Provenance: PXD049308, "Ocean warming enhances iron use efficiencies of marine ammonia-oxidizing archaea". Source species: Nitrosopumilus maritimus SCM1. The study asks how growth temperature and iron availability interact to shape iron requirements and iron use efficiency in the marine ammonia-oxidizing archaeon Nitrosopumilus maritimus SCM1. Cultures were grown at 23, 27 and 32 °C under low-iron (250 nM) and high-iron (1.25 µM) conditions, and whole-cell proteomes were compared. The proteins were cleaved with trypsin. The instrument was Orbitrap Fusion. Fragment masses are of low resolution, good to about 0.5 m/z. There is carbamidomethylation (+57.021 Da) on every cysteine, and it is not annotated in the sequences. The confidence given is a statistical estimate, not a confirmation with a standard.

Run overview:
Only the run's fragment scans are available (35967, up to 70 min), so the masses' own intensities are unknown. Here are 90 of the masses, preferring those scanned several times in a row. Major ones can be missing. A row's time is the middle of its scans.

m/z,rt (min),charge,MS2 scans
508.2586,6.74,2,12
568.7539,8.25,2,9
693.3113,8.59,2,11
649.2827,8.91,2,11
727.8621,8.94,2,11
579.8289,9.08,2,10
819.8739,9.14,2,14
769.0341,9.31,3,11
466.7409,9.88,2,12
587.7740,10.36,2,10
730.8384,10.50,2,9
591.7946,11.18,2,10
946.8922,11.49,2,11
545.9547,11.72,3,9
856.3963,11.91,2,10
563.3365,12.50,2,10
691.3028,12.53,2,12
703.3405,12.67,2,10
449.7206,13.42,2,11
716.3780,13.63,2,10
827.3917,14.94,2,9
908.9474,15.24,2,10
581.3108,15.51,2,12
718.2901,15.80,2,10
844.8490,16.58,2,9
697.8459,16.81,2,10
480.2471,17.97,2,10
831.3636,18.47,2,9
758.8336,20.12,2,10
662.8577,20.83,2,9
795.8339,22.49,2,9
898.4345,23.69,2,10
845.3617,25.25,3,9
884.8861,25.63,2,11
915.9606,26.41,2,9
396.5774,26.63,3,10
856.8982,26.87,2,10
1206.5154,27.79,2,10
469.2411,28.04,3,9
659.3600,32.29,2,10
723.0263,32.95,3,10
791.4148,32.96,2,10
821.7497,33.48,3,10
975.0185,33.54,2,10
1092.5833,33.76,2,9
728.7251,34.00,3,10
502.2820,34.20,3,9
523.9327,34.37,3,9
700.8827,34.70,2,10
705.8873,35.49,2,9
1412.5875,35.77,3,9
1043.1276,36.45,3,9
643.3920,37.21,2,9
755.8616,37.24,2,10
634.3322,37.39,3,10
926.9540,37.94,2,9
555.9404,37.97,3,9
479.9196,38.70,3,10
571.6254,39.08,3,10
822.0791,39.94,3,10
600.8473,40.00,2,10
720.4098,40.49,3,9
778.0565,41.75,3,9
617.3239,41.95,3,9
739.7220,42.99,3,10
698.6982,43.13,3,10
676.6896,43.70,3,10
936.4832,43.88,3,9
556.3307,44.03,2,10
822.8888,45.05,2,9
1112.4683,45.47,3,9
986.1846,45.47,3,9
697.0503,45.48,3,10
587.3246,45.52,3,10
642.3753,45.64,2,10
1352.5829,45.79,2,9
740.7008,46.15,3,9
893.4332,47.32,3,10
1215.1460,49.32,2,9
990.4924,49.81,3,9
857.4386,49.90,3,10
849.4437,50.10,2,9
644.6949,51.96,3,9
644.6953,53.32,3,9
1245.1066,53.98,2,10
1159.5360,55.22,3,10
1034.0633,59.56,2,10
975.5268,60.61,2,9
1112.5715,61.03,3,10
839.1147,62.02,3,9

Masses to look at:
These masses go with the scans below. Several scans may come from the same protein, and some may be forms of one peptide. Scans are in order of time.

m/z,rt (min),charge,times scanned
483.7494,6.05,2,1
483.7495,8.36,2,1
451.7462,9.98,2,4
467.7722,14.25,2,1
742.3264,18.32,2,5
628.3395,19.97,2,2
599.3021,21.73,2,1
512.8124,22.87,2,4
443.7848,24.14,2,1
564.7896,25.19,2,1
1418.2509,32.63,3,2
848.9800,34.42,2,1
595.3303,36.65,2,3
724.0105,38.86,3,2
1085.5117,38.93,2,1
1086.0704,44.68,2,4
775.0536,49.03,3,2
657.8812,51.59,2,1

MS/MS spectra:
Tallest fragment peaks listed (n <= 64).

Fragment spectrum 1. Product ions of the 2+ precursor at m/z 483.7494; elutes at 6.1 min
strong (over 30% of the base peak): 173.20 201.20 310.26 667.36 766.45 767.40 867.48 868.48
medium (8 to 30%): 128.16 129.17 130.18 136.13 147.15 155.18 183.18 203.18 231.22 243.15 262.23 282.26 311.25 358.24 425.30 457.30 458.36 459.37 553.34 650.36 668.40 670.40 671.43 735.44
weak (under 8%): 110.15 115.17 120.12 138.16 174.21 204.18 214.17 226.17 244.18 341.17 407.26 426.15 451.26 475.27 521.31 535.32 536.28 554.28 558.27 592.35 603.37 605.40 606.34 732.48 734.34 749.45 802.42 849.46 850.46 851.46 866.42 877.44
What each peak is: 136.13 = immonium Y, 147.15 = y1, 173.20 = a2, 183.18 = b2-18, 201.20 = b2, 282.26 = b3-18, 310.26 = y2, 407.26 = y3-18, 425.30 = y3, 426.15 = y3 13C, 535.32 = y4-18, 536.28 = y4-17, 553.34 = y4, 554.28 = y4 13C, 650.36 = y5-17, 667.36 = y5, 668.40 = y5 13C, 749.45 = y6-17, 766.45 = y6, 767.40 = y6 13C, 802.42 = b7-18, 849.46 = y7-18, 850.46 = y7-17, 867.48 = y7, 868.48 = y7 13C
Top hit: VTVNQDYK
P(correct): 99%
From: GINS subunit domain-containing protein (Nmar_0241, A9A309)

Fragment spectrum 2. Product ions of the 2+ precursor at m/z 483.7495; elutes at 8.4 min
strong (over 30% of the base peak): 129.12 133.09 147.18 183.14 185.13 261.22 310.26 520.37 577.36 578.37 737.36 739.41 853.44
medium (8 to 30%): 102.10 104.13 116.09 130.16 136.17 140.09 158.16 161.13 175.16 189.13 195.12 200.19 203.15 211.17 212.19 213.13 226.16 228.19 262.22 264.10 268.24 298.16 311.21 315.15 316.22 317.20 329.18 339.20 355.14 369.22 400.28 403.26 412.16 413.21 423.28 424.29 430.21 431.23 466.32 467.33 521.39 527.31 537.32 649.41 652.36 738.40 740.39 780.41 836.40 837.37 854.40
What each peak is: 129.12 = y1-18, 136.17 = immonium Y, 147.18 = y1, 200.19 = a2, 211.17 = b2-17, 228.19 = b2, 261.22 = y2, 298.16 = b3-17, 315.15 = b3, 412.16 = b4-18, 413.21 = b4-17, 424.29 = y3, 430.21 = b4, 520.37 = y4-17, 521.39 = y4-17 13C, 537.32 = y4, 652.36 = y5, 739.41 = y6, 740.39 = y6 13C, 836.40 = y7-17, 837.37 = y7-17 13C, 853.44 = y7, 854.40 = y7 13C
Top hit: LNSDLYNK
P(correct): 99%
From: GINS subunit domain-containing protein (Nmar_0241, A9A309)

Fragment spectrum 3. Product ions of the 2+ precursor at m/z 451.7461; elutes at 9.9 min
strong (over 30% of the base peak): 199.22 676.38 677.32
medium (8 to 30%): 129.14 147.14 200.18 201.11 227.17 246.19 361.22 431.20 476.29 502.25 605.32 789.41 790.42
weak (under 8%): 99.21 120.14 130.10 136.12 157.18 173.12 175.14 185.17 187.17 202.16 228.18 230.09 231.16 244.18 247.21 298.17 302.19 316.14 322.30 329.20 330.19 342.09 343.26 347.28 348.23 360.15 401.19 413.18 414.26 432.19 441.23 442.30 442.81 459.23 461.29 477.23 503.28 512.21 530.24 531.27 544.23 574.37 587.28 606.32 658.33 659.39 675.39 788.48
What each peak is: 129.14 = y1-18, 147.14 = y1, 199.22 = a2, 227.17 = b2, 246.19 = y2, 298.17 = b3, 361.22 = y3, 459.23 = y4-17, 476.29 = y4, 477.23 = y4 13C, 587.28 = y5-18, 605.32 = y5, 606.32 = y5 13C, 658.33 = y6-18, 676.38 = y6, 677.32 = y6 13C, 789.41 = y7, 790.42 = y7 13C
Top hit: LLAEDDVK
P(correct): 99%
From: Roadblock/LAMTOR2 domain-containing protein (Nmar_0589, A9A356)

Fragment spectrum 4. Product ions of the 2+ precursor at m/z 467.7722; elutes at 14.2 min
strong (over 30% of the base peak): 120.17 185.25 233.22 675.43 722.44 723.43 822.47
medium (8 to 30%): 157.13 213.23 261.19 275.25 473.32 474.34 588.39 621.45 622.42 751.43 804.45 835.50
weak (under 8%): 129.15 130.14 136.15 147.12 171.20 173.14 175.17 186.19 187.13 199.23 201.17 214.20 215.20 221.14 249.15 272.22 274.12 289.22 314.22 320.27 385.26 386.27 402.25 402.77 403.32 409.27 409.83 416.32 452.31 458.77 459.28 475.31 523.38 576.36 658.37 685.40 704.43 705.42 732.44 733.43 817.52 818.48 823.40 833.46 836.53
What each peak is: 120.17 = immonium F, 129.15 = y1-18, 147.12 = y1, 185.25 = a2, 201.17 = y2-17, 213.23 = b2, 275.25 = y3, 314.22 = b3, 385.26 = y4-18, 386.27 = y4-17, 403.32 = y4, 474.34 = y5, 475.31 = y5 13C, 621.45 = y6, 704.43 = y7-18, 722.44 = y7, 723.43 = y7 13C, 817.52 = y8-18, 835.50 = y8, 836.53 = y8 13C
Top hit: VLTFAQGAK
P(correct): 99%
From: Pyruvate ferredoxin/flavodoxin oxidoreductase, beta subunit (Nmar_0414, A9A5B1)

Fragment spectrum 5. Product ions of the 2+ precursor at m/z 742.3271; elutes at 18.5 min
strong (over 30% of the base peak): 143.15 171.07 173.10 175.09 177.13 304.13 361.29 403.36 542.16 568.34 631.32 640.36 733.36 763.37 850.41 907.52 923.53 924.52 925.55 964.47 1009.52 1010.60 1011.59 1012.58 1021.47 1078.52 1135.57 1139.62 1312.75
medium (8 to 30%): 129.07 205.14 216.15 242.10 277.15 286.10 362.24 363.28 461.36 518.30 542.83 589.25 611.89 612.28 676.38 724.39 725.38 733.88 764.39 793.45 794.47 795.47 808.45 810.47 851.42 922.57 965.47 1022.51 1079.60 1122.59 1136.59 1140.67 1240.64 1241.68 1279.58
What each peak is: 175.09 = y1, 177.13 = a2, 205.14 = b2, 286.10 = y2-18, 304.13 = y2, 403.36 = y3, 518.30 = y4, 568.34 = y13^2+, 589.25 = y5, 611.89 = y14^2+, 640.36 = y15^2+, 676.38 = y6, 733.36 = p-18^2+, 763.37 = y7, 764.39 = y7 13C, 808.45 = b11, 850.41 = y8, 851.42 = y8 13C, 907.52 = y9, 964.47 = y10, 965.47 = y10 13C, 1021.47 = y11, 1022.51 = y11 13C, 1078.52 = y12, 1079.60 = y12 13C, 1135.57 = y13, 1136.59 = y13 13C, 1279.58 = y15
Top hit: GFGSGGGGGSSSADVER
P(correct): 99%
From: Uncharacterized protein (Nmar_1501, A9A4U3)

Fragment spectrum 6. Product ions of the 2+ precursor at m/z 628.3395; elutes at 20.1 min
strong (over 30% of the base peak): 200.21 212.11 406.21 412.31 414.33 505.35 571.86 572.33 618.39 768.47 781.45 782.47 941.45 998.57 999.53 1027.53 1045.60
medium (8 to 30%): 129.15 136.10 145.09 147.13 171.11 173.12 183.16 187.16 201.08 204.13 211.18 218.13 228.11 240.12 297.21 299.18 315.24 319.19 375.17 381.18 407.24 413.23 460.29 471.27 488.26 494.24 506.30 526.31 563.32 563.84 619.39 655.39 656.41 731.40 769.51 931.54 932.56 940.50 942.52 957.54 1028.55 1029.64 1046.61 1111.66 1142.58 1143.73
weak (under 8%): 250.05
What each peak is: 129.15 = y1-18, 136.10 = immonium Y, 147.13 = y1, 183.16 = a2, 200.21 = y2-18, 211.18 = b2, 218.13 = y2, 297.21 = a3 or y3-18, 315.24 = y3, 412.31 = y4, 413.23 = y4 13C, 460.29 = a4, 471.27 = b4-17, 488.26 = b4, 526.31 = y5, 571.86 = y10^2+, 655.39 = y6, 656.41 = y6 13C, 768.47 = y7, 769.51 = y7 13C, 931.54 = y8, 932.56 = y8 13C, 941.45 = b8, 942.52 = b8 13C, 1045.60 = y9, 1046.61 = y9 13C, 1142.58 = y10, 1143.73 = y10 13C
Top hit: IPNYLENPPAK
P(correct): 99%
From: Pyruvate ferredoxin/flavodoxin oxidoreductase, beta subunit (Nmar_0414, A9A5B1)

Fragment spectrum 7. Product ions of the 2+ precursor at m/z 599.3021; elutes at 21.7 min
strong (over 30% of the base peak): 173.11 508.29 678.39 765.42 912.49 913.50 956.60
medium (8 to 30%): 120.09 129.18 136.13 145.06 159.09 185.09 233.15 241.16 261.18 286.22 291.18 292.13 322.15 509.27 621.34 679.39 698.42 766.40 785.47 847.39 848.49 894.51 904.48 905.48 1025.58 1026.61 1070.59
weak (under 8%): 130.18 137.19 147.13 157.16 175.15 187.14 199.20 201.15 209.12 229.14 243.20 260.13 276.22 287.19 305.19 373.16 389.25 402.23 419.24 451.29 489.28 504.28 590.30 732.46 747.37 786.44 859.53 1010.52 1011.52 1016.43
What each peak is: 120.09 = immonium F, 129.18 = y1-18, 145.06 = a2, 147.13 = y1, 173.11 = b2, 187.14 = y2-17, 286.22 = b3, 291.18 = y3, 451.29 = y4, 508.29 = y5, 509.27 = y5 13C, 590.30 = p-18^2+, 621.34 = y6, 678.39 = y7, 679.39 = y7 13C, 765.42 = y8, 766.40 = y8 13C, 894.51 = y9-18, 912.49 = y9, 913.50 = y9 13C, 1025.58 = y10, 1026.61 = y10 13C
Top hit: TAIFSGIGCSGK
P(correct): 99%
From: Pyruvate ferredoxin/flavodoxin oxidoreductase, beta subunit (Nmar_0414, A9A5B1)

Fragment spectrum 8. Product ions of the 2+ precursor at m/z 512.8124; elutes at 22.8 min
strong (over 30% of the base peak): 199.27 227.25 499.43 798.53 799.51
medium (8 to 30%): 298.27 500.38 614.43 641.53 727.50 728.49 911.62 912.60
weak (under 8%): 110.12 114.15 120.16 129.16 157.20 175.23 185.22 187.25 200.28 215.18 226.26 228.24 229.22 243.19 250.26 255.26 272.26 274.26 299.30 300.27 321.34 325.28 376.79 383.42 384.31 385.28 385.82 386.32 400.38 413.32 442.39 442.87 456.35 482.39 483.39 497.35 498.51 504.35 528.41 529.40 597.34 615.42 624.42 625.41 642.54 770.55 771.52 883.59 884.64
What each peak is: 157.20 = y1-18, 175.23 = y1, 199.27 = a2, 227.25 = b2, 274.26 = y2, 298.27 = b3, 384.31 = y3-18, 482.39 = y4-17, 483.39 = y4-17 13C, 499.43 = y4, 500.38 = y4 13C, 614.43 = y5, 615.42 = y5 13C, 727.50 = y6, 728.49 = y6 13C, 798.53 = y7, 799.51 = y7 13C, 911.62 = y8, 912.60 = y8 13C
Top hit: ILALDPQVR
P(correct): 99%
From: Roadblock/LAMTOR2 domain-containing protein (Nmar_0589, A9A356)

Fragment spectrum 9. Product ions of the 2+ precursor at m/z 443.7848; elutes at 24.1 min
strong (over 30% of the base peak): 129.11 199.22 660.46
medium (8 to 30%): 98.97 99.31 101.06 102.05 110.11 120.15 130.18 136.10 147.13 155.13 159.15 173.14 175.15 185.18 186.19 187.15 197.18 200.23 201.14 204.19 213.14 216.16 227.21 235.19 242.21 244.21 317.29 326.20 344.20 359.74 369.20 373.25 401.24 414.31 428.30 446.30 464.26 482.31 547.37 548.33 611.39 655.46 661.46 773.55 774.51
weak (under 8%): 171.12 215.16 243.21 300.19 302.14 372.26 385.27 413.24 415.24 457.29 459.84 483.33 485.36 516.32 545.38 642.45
What each peak is: 129.11 = y1-18, 147.13 = y1, 187.15 = y2-17, 199.22 = a2, 204.19 = y2, 227.21 = b2, 300.19 = y3-17, 317.29 = y3, 428.30 = y4-18, 446.30 = y4, 547.37 = y5, 548.33 = y5 13C, 642.45 = y6-18, 660.46 = y6, 661.46 = y6 13C, 773.55 = y7, 774.51 = y7 13C
Top hit: IILTELGK
P(correct): 99%
From: GAF sensor protein (Nmar_1695, A9A2R4)

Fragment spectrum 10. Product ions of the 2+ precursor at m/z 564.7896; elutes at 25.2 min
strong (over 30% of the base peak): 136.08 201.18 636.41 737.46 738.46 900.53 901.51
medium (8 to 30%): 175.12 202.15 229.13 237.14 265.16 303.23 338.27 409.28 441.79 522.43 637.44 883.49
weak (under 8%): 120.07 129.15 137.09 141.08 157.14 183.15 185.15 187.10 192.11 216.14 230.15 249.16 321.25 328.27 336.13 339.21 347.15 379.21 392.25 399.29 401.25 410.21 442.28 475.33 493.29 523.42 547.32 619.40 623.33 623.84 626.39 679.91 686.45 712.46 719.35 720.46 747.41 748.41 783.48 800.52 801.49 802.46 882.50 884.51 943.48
What each peak is: 136.08 = immonium Y, 157.14 = y1-18, 175.12 = y1, 201.18 = a2, 229.13 = b2, 321.25 = y2-17, 338.27 = y2, 409.28 = y3, 410.21 = y3 13C, 441.79 = y7-18^2+, 475.33 = b4-18, 493.29 = b4, 522.43 = y4, 523.42 = y4 13C, 619.40 = y5-17, 636.41 = y5, 637.44 = y5 13C, 719.35 = y6-18, 737.46 = y6, 738.46 = y6 13C, 882.50 = y7-18, 883.49 = y7-17, 884.51 = y7-17 13C, 900.53 = y7, 901.51 = y7 13C
Top hit: DLYTNLAYR
P(correct): 99%
From: Roadblock/LAMTOR2 domain-containing protein (Nmar_0589, A9A356)

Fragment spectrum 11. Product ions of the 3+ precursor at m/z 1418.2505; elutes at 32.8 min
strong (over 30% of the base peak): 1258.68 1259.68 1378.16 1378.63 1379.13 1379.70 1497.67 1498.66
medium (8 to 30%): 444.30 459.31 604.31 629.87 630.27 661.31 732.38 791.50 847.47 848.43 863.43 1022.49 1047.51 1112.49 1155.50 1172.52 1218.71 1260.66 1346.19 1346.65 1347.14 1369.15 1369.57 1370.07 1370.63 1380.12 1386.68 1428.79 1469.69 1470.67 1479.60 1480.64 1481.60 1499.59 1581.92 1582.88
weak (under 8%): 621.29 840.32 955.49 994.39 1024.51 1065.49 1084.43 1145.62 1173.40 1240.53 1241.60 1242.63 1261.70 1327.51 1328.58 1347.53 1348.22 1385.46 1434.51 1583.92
What each peak is: none
Top hit: unidentified

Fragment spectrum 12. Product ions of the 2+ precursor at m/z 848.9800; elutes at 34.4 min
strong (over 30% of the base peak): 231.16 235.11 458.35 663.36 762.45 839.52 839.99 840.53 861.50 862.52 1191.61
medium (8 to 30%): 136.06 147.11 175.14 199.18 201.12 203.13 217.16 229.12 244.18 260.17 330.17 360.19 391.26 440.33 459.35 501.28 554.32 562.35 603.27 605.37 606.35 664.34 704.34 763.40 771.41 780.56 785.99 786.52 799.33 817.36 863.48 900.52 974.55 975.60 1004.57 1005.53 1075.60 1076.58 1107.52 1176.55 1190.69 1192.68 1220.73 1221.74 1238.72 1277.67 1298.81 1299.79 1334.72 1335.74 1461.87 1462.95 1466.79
What each peak is: 136.06 = immonium Y, 147.11 = y1, 217.16 = b2-18, 235.11 = b2, 260.17 = y2, 440.33 = y4-18, 458.35 = y4, 459.35 = y4 13C, 554.32 = y5-17 or b10-18^2+, 786.52 = y7, 839.52 = p-18^2+, 1107.52 = b10-18, 1220.73 = b11-18, 1238.72 = b11, 1298.81 = y12, 1299.79 = y12 13C, 1335.74 = b12, 1461.87 = y13
Top hit: HPYTQGLLQSIPTLK as its M+1 isotope
P(correct): 80%

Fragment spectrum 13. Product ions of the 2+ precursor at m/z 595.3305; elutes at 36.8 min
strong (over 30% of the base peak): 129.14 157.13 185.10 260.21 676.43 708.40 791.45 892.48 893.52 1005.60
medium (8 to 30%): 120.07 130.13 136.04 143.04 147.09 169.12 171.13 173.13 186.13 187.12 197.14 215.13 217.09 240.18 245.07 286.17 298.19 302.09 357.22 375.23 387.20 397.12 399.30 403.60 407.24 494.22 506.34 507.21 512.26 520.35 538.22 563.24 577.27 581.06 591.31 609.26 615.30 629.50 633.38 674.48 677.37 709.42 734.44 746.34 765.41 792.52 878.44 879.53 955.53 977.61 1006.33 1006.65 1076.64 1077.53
What each peak is: 129.14 = y1-18, 147.09 = y1, 157.13 = a2, 185.10 = b2, 260.21 = y2, 298.19 = b3, 357.22 = y3-18, 375.23 = y3, 399.30 = b4, 506.34 = y4, 676.43 = y6, 677.37 = y6 13C, 791.45 = y7, 792.52 = y7 13C, 892.48 = y8, 893.52 = y8 13C, 1005.60 = y9, 1076.64 = y10, 1077.53 = y10 13C
Top hit: LALTDGIMDIK
P(correct): 99%
From: CASTOR ACT domain-containing protein (Nmar_0009, A9A500)

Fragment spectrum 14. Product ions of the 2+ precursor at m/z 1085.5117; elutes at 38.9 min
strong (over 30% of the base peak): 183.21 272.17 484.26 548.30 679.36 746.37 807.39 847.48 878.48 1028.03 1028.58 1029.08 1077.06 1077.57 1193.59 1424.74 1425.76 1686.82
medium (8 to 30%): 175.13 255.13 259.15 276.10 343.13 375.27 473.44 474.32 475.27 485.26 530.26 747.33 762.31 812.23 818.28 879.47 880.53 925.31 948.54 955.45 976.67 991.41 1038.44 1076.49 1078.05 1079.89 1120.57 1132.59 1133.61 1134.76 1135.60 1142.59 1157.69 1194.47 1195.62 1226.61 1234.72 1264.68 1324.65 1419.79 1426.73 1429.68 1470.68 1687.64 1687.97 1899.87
What each peak is: 175.13 = y1, 255.13 = b2-17, 272.17 = b2, 375.27 = y3, 484.26 = b4, 485.26 = b4 13C, 548.30 = b9^2+, 746.37 = b6, 747.33 = b6 13C, 847.48 = y7, 976.67 = y8, 1028.03 = y17^2+, 1038.44 = b8, 1076.49 = p-18^2+, 1132.59 = y10, 1424.74 = y12, 1425.76 = y12 13C, 1470.68 = b12, 1686.82 = y14, 1687.64 = y14 13C
Top hit: DRPDFDYEGVEFPVEISR
P(correct): 99%
From: Phosphoesterase PA-phosphatase related (Nmar_0501, A9A1Y4)

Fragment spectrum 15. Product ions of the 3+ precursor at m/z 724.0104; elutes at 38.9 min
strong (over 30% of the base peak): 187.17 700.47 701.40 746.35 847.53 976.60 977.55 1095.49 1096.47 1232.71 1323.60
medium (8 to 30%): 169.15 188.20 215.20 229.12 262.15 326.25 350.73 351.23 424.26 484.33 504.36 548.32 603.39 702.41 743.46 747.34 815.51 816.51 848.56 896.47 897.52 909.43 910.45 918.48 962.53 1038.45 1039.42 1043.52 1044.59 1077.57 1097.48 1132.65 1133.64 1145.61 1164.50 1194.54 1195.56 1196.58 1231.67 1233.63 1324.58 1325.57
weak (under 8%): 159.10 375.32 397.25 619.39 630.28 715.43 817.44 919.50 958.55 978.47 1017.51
The same neutral mass as scan 14, at another charge and at about the same time. Recurring here: scan 14's b4, b6, b8, b9^2+, y3, y7, y8 and y10.
What each peak is: 262.15 = y2, 350.73 = y6^2+, 351.23 = b3-18, 375.32 = y3, 424.26 = y7^2+, 484.33 = b4, 504.36 = y4, 548.32 = b9^2+, 603.39 = y5, 700.47 = y6, 701.40 = y6 13C, 746.35 = b6, 747.34 = b6 13C, 847.53 = y7, 848.56 = y7 13C, 909.43 = b7, 910.45 = b7 13C, 958.55 = y8-18, 976.60 = y8, 977.55 = y8 13C, 1038.45 = b8, 1039.42 = b8 13C, 1095.49 = b9, 1096.47 = b9 13C, 1132.65 = y10, 1133.64 = y10 13C, 1194.54 = b10, 1195.56 = b10 13C, 1323.60 = b11, 1324.58 = b11 13C
Top hit: DRPDFDYEGVEFPVEISR
P(correct): 99%
From: Phosphoesterase PA-phosphatase related (Nmar_0501, A9A1Y4)

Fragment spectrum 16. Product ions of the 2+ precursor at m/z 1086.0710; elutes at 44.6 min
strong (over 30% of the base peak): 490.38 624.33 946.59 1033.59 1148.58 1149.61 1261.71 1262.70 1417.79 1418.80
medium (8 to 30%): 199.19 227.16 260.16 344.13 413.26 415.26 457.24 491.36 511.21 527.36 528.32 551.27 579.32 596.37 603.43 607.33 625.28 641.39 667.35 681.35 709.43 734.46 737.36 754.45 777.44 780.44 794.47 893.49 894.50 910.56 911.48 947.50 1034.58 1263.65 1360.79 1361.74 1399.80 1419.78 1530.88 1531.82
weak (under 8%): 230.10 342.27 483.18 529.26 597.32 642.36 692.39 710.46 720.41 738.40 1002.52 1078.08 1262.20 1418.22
What each peak is: 199.19 = a2, 227.16 = b2, 260.16 = y2, 413.26 = b4, 490.38 = y4, 491.36 = y4 13C, 527.36 = b5, 603.43 = y5, 624.33 = b6-17, 625.28 = b6-17 13C, 641.39 = b6, 642.36 = b6 13C, 709.43 = y13^2+, 734.46 = y6, 737.36 = b7-17, 738.40 = b7-17 13C, 754.45 = b7, 794.47 = b8-17, 893.49 = b9-17, 894.50 = b9-17 13C, 910.56 = b9, 946.59 = y8, 947.50 = y8 13C, 1033.59 = y9, 1034.58 = y9 13C, 1148.58 = y10, 1149.61 = y10 13C, 1261.71 = y11, 1360.79 = y12, 1361.74 = y12 13C, 1399.80 = y13-18, 1417.79 = y13, 1530.88 = y14, 1531.82 = y14 13C
Top hit: ILADNNLGVLDSPDMITELK
P(correct): 99%
From: GINS subunit domain-containing protein (Nmar_0241, A9A309)

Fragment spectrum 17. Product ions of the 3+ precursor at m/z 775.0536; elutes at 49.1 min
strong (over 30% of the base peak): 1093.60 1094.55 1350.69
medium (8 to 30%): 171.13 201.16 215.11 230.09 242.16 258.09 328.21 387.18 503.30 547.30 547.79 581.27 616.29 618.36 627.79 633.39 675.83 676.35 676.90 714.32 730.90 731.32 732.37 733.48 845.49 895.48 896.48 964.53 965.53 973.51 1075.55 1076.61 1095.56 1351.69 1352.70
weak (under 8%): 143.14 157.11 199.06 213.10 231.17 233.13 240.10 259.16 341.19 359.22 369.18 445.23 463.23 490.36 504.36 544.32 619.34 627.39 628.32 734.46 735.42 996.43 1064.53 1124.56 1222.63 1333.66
What each peak is: 143.14 = a2, 157.11 = y1-18, 171.13 = b2, 230.09 = a3, 240.10 = b3-18, 258.09 = b3, 387.18 = b4-18, 490.36 = a5, 503.30 = y4, 547.30 = y9^2+, 616.29 = b11^2+ or b6-17, 618.36 = y5, 627.39 = y10^2+, 633.39 = b6, 675.83 = y11^2+, 714.32 = y6-18 or b7-18, 730.90 = y12-18^2+, 732.37 = y6 or b7, 845.49 = b8, 895.48 = y7, 896.48 = y7 13C, 973.51 = b9, 996.43 = y8, 1093.60 = y9, 1094.55 = y9 13C, 1124.56 = y19-18^2+, 1333.66 = y11-17, 1350.69 = y11, 1351.69 = y11 13C
Top hit: GLSFLDVLQPCPTYNDLNTR
P(correct): 99%
From: Pyruvate ferredoxin/flavodoxin oxidoreductase, beta subunit (Nmar_0414, A9A5B1)

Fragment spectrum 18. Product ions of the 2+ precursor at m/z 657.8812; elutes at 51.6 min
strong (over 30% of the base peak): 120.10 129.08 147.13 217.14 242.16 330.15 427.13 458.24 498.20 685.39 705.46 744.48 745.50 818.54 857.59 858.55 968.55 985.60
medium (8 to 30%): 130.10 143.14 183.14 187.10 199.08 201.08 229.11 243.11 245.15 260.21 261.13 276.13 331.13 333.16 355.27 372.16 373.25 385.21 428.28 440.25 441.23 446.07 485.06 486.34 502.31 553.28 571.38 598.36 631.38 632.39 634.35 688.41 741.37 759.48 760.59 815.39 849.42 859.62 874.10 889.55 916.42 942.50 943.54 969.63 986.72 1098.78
What each peak is: 129.08 = y1-18, 147.13 = y1, 199.08 = b2-18, 217.14 = b2, 242.16 = y2-18, 260.21 = y2, 330.15 = b3, 355.27 = y3-18, 440.25 = b4-18, 458.24 = b4, 502.31 = y4, 553.28 = b5-18, 571.38 = b5, 631.38 = y5, 632.39 = y5 13C, 744.48 = y6, 745.50 = y6 13C, 857.59 = y7, 858.55 = y7 13C, 942.50 = b8, 943.54 = b8 13C, 985.60 = y8, 986.72 = y8 13C, 1098.78 = y9
Top hit: TDLQILEELIK
P(correct): 99%
From: Transcriptional regulator, AsnC family (Nmar_1715, A9A2T4)

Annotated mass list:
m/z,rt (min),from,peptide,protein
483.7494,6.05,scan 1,VTVNQDYK,GINS subunit domain-containing protein (A9A309)
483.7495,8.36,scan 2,LNSDLYNK,GINS subunit domain-containing protein (A9A309)
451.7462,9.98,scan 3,LLAEDDVK,Roadblock/LAMTOR2 domain-containing protein (A9A356)
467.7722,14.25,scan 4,VLTFAQGAK,"Pyruvate ferredoxin/flavodoxin oxidoreductase, beta subunit (A9A5B1)"
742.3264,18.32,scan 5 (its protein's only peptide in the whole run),GFGSGGGGGSSSADVER,Uncharacterized protein (A9A4U3) (rests on one peptide)
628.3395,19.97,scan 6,IPNYLENPPAK,"Pyruvate ferredoxin/flavodoxin oxidoreductase, beta subunit (A9A5B1)"
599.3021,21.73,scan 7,TAIFSGIGCSGK,"Pyruvate ferredoxin/flavodoxin oxidoreductase, beta subunit (A9A5B1)"
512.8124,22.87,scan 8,ILALDPQVR,Roadblock/LAMTOR2 domain-containing protein (A9A356)
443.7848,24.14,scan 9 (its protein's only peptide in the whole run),IILTELGK,GAF sensor protein (A9A2R4) (rests on one peptide)
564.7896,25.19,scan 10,DLYTNLAYR,Roadblock/LAMTOR2 domain-containing protein (A9A356)
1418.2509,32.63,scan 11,no label,-
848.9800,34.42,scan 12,HPYTQGLLQSIPTLK as its M+1 isotope (uncertain),-
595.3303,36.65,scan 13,LALTDGIMDIK,CASTOR ACT domain-containing protein (A9A500)
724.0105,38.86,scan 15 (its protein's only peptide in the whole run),DRPDFDYEGVEFPVEISR,Phosphoesterase PA-phosphatase related (A9A1Y4) (rests on one peptide)
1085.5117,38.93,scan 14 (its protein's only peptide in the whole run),DRPDFDYEGVEFPVEISR,Phosphoesterase PA-phosphatase related (A9A1Y4) (rests on one peptide)
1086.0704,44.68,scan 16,ILADNNLGVLDSPDMITELK,GINS subunit domain-containing protein (A9A309)
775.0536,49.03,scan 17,GLSFLDVLQPCPTYNDLNTR,"Pyruvate ferredoxin/flavodoxin oxidoreductase, beta subunit (A9A5B1)"
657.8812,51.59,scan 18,TDLQILEELIK,"Transcriptional regulator, AsnC family (A9A2T4)"

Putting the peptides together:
- Scans 1, 2 and 16: 3 peptides of GINS subunit domain-containing protein (Nmar_0241, A9A309). These scans cover residues 21-28, 53-72 and 136-143 of its 172 residues.
- Scans 3, 8 and 10: 3 peptides of Roadblock/LAMTOR2 domain-containing protein (Nmar_0589, A9A356). These scans cover residues 12-20, 43-50 and 61-69 of its 122 residues.
- Scans 4, 6, 7 and 17: 4 peptides of Pyruvate ferredoxin/flavodoxin oxidoreductase, beta subunit (Nmar_0414, A9A5B1). These scans cover residues 43-54, 71-79, 190-209 and 288-298 of its 320 residues.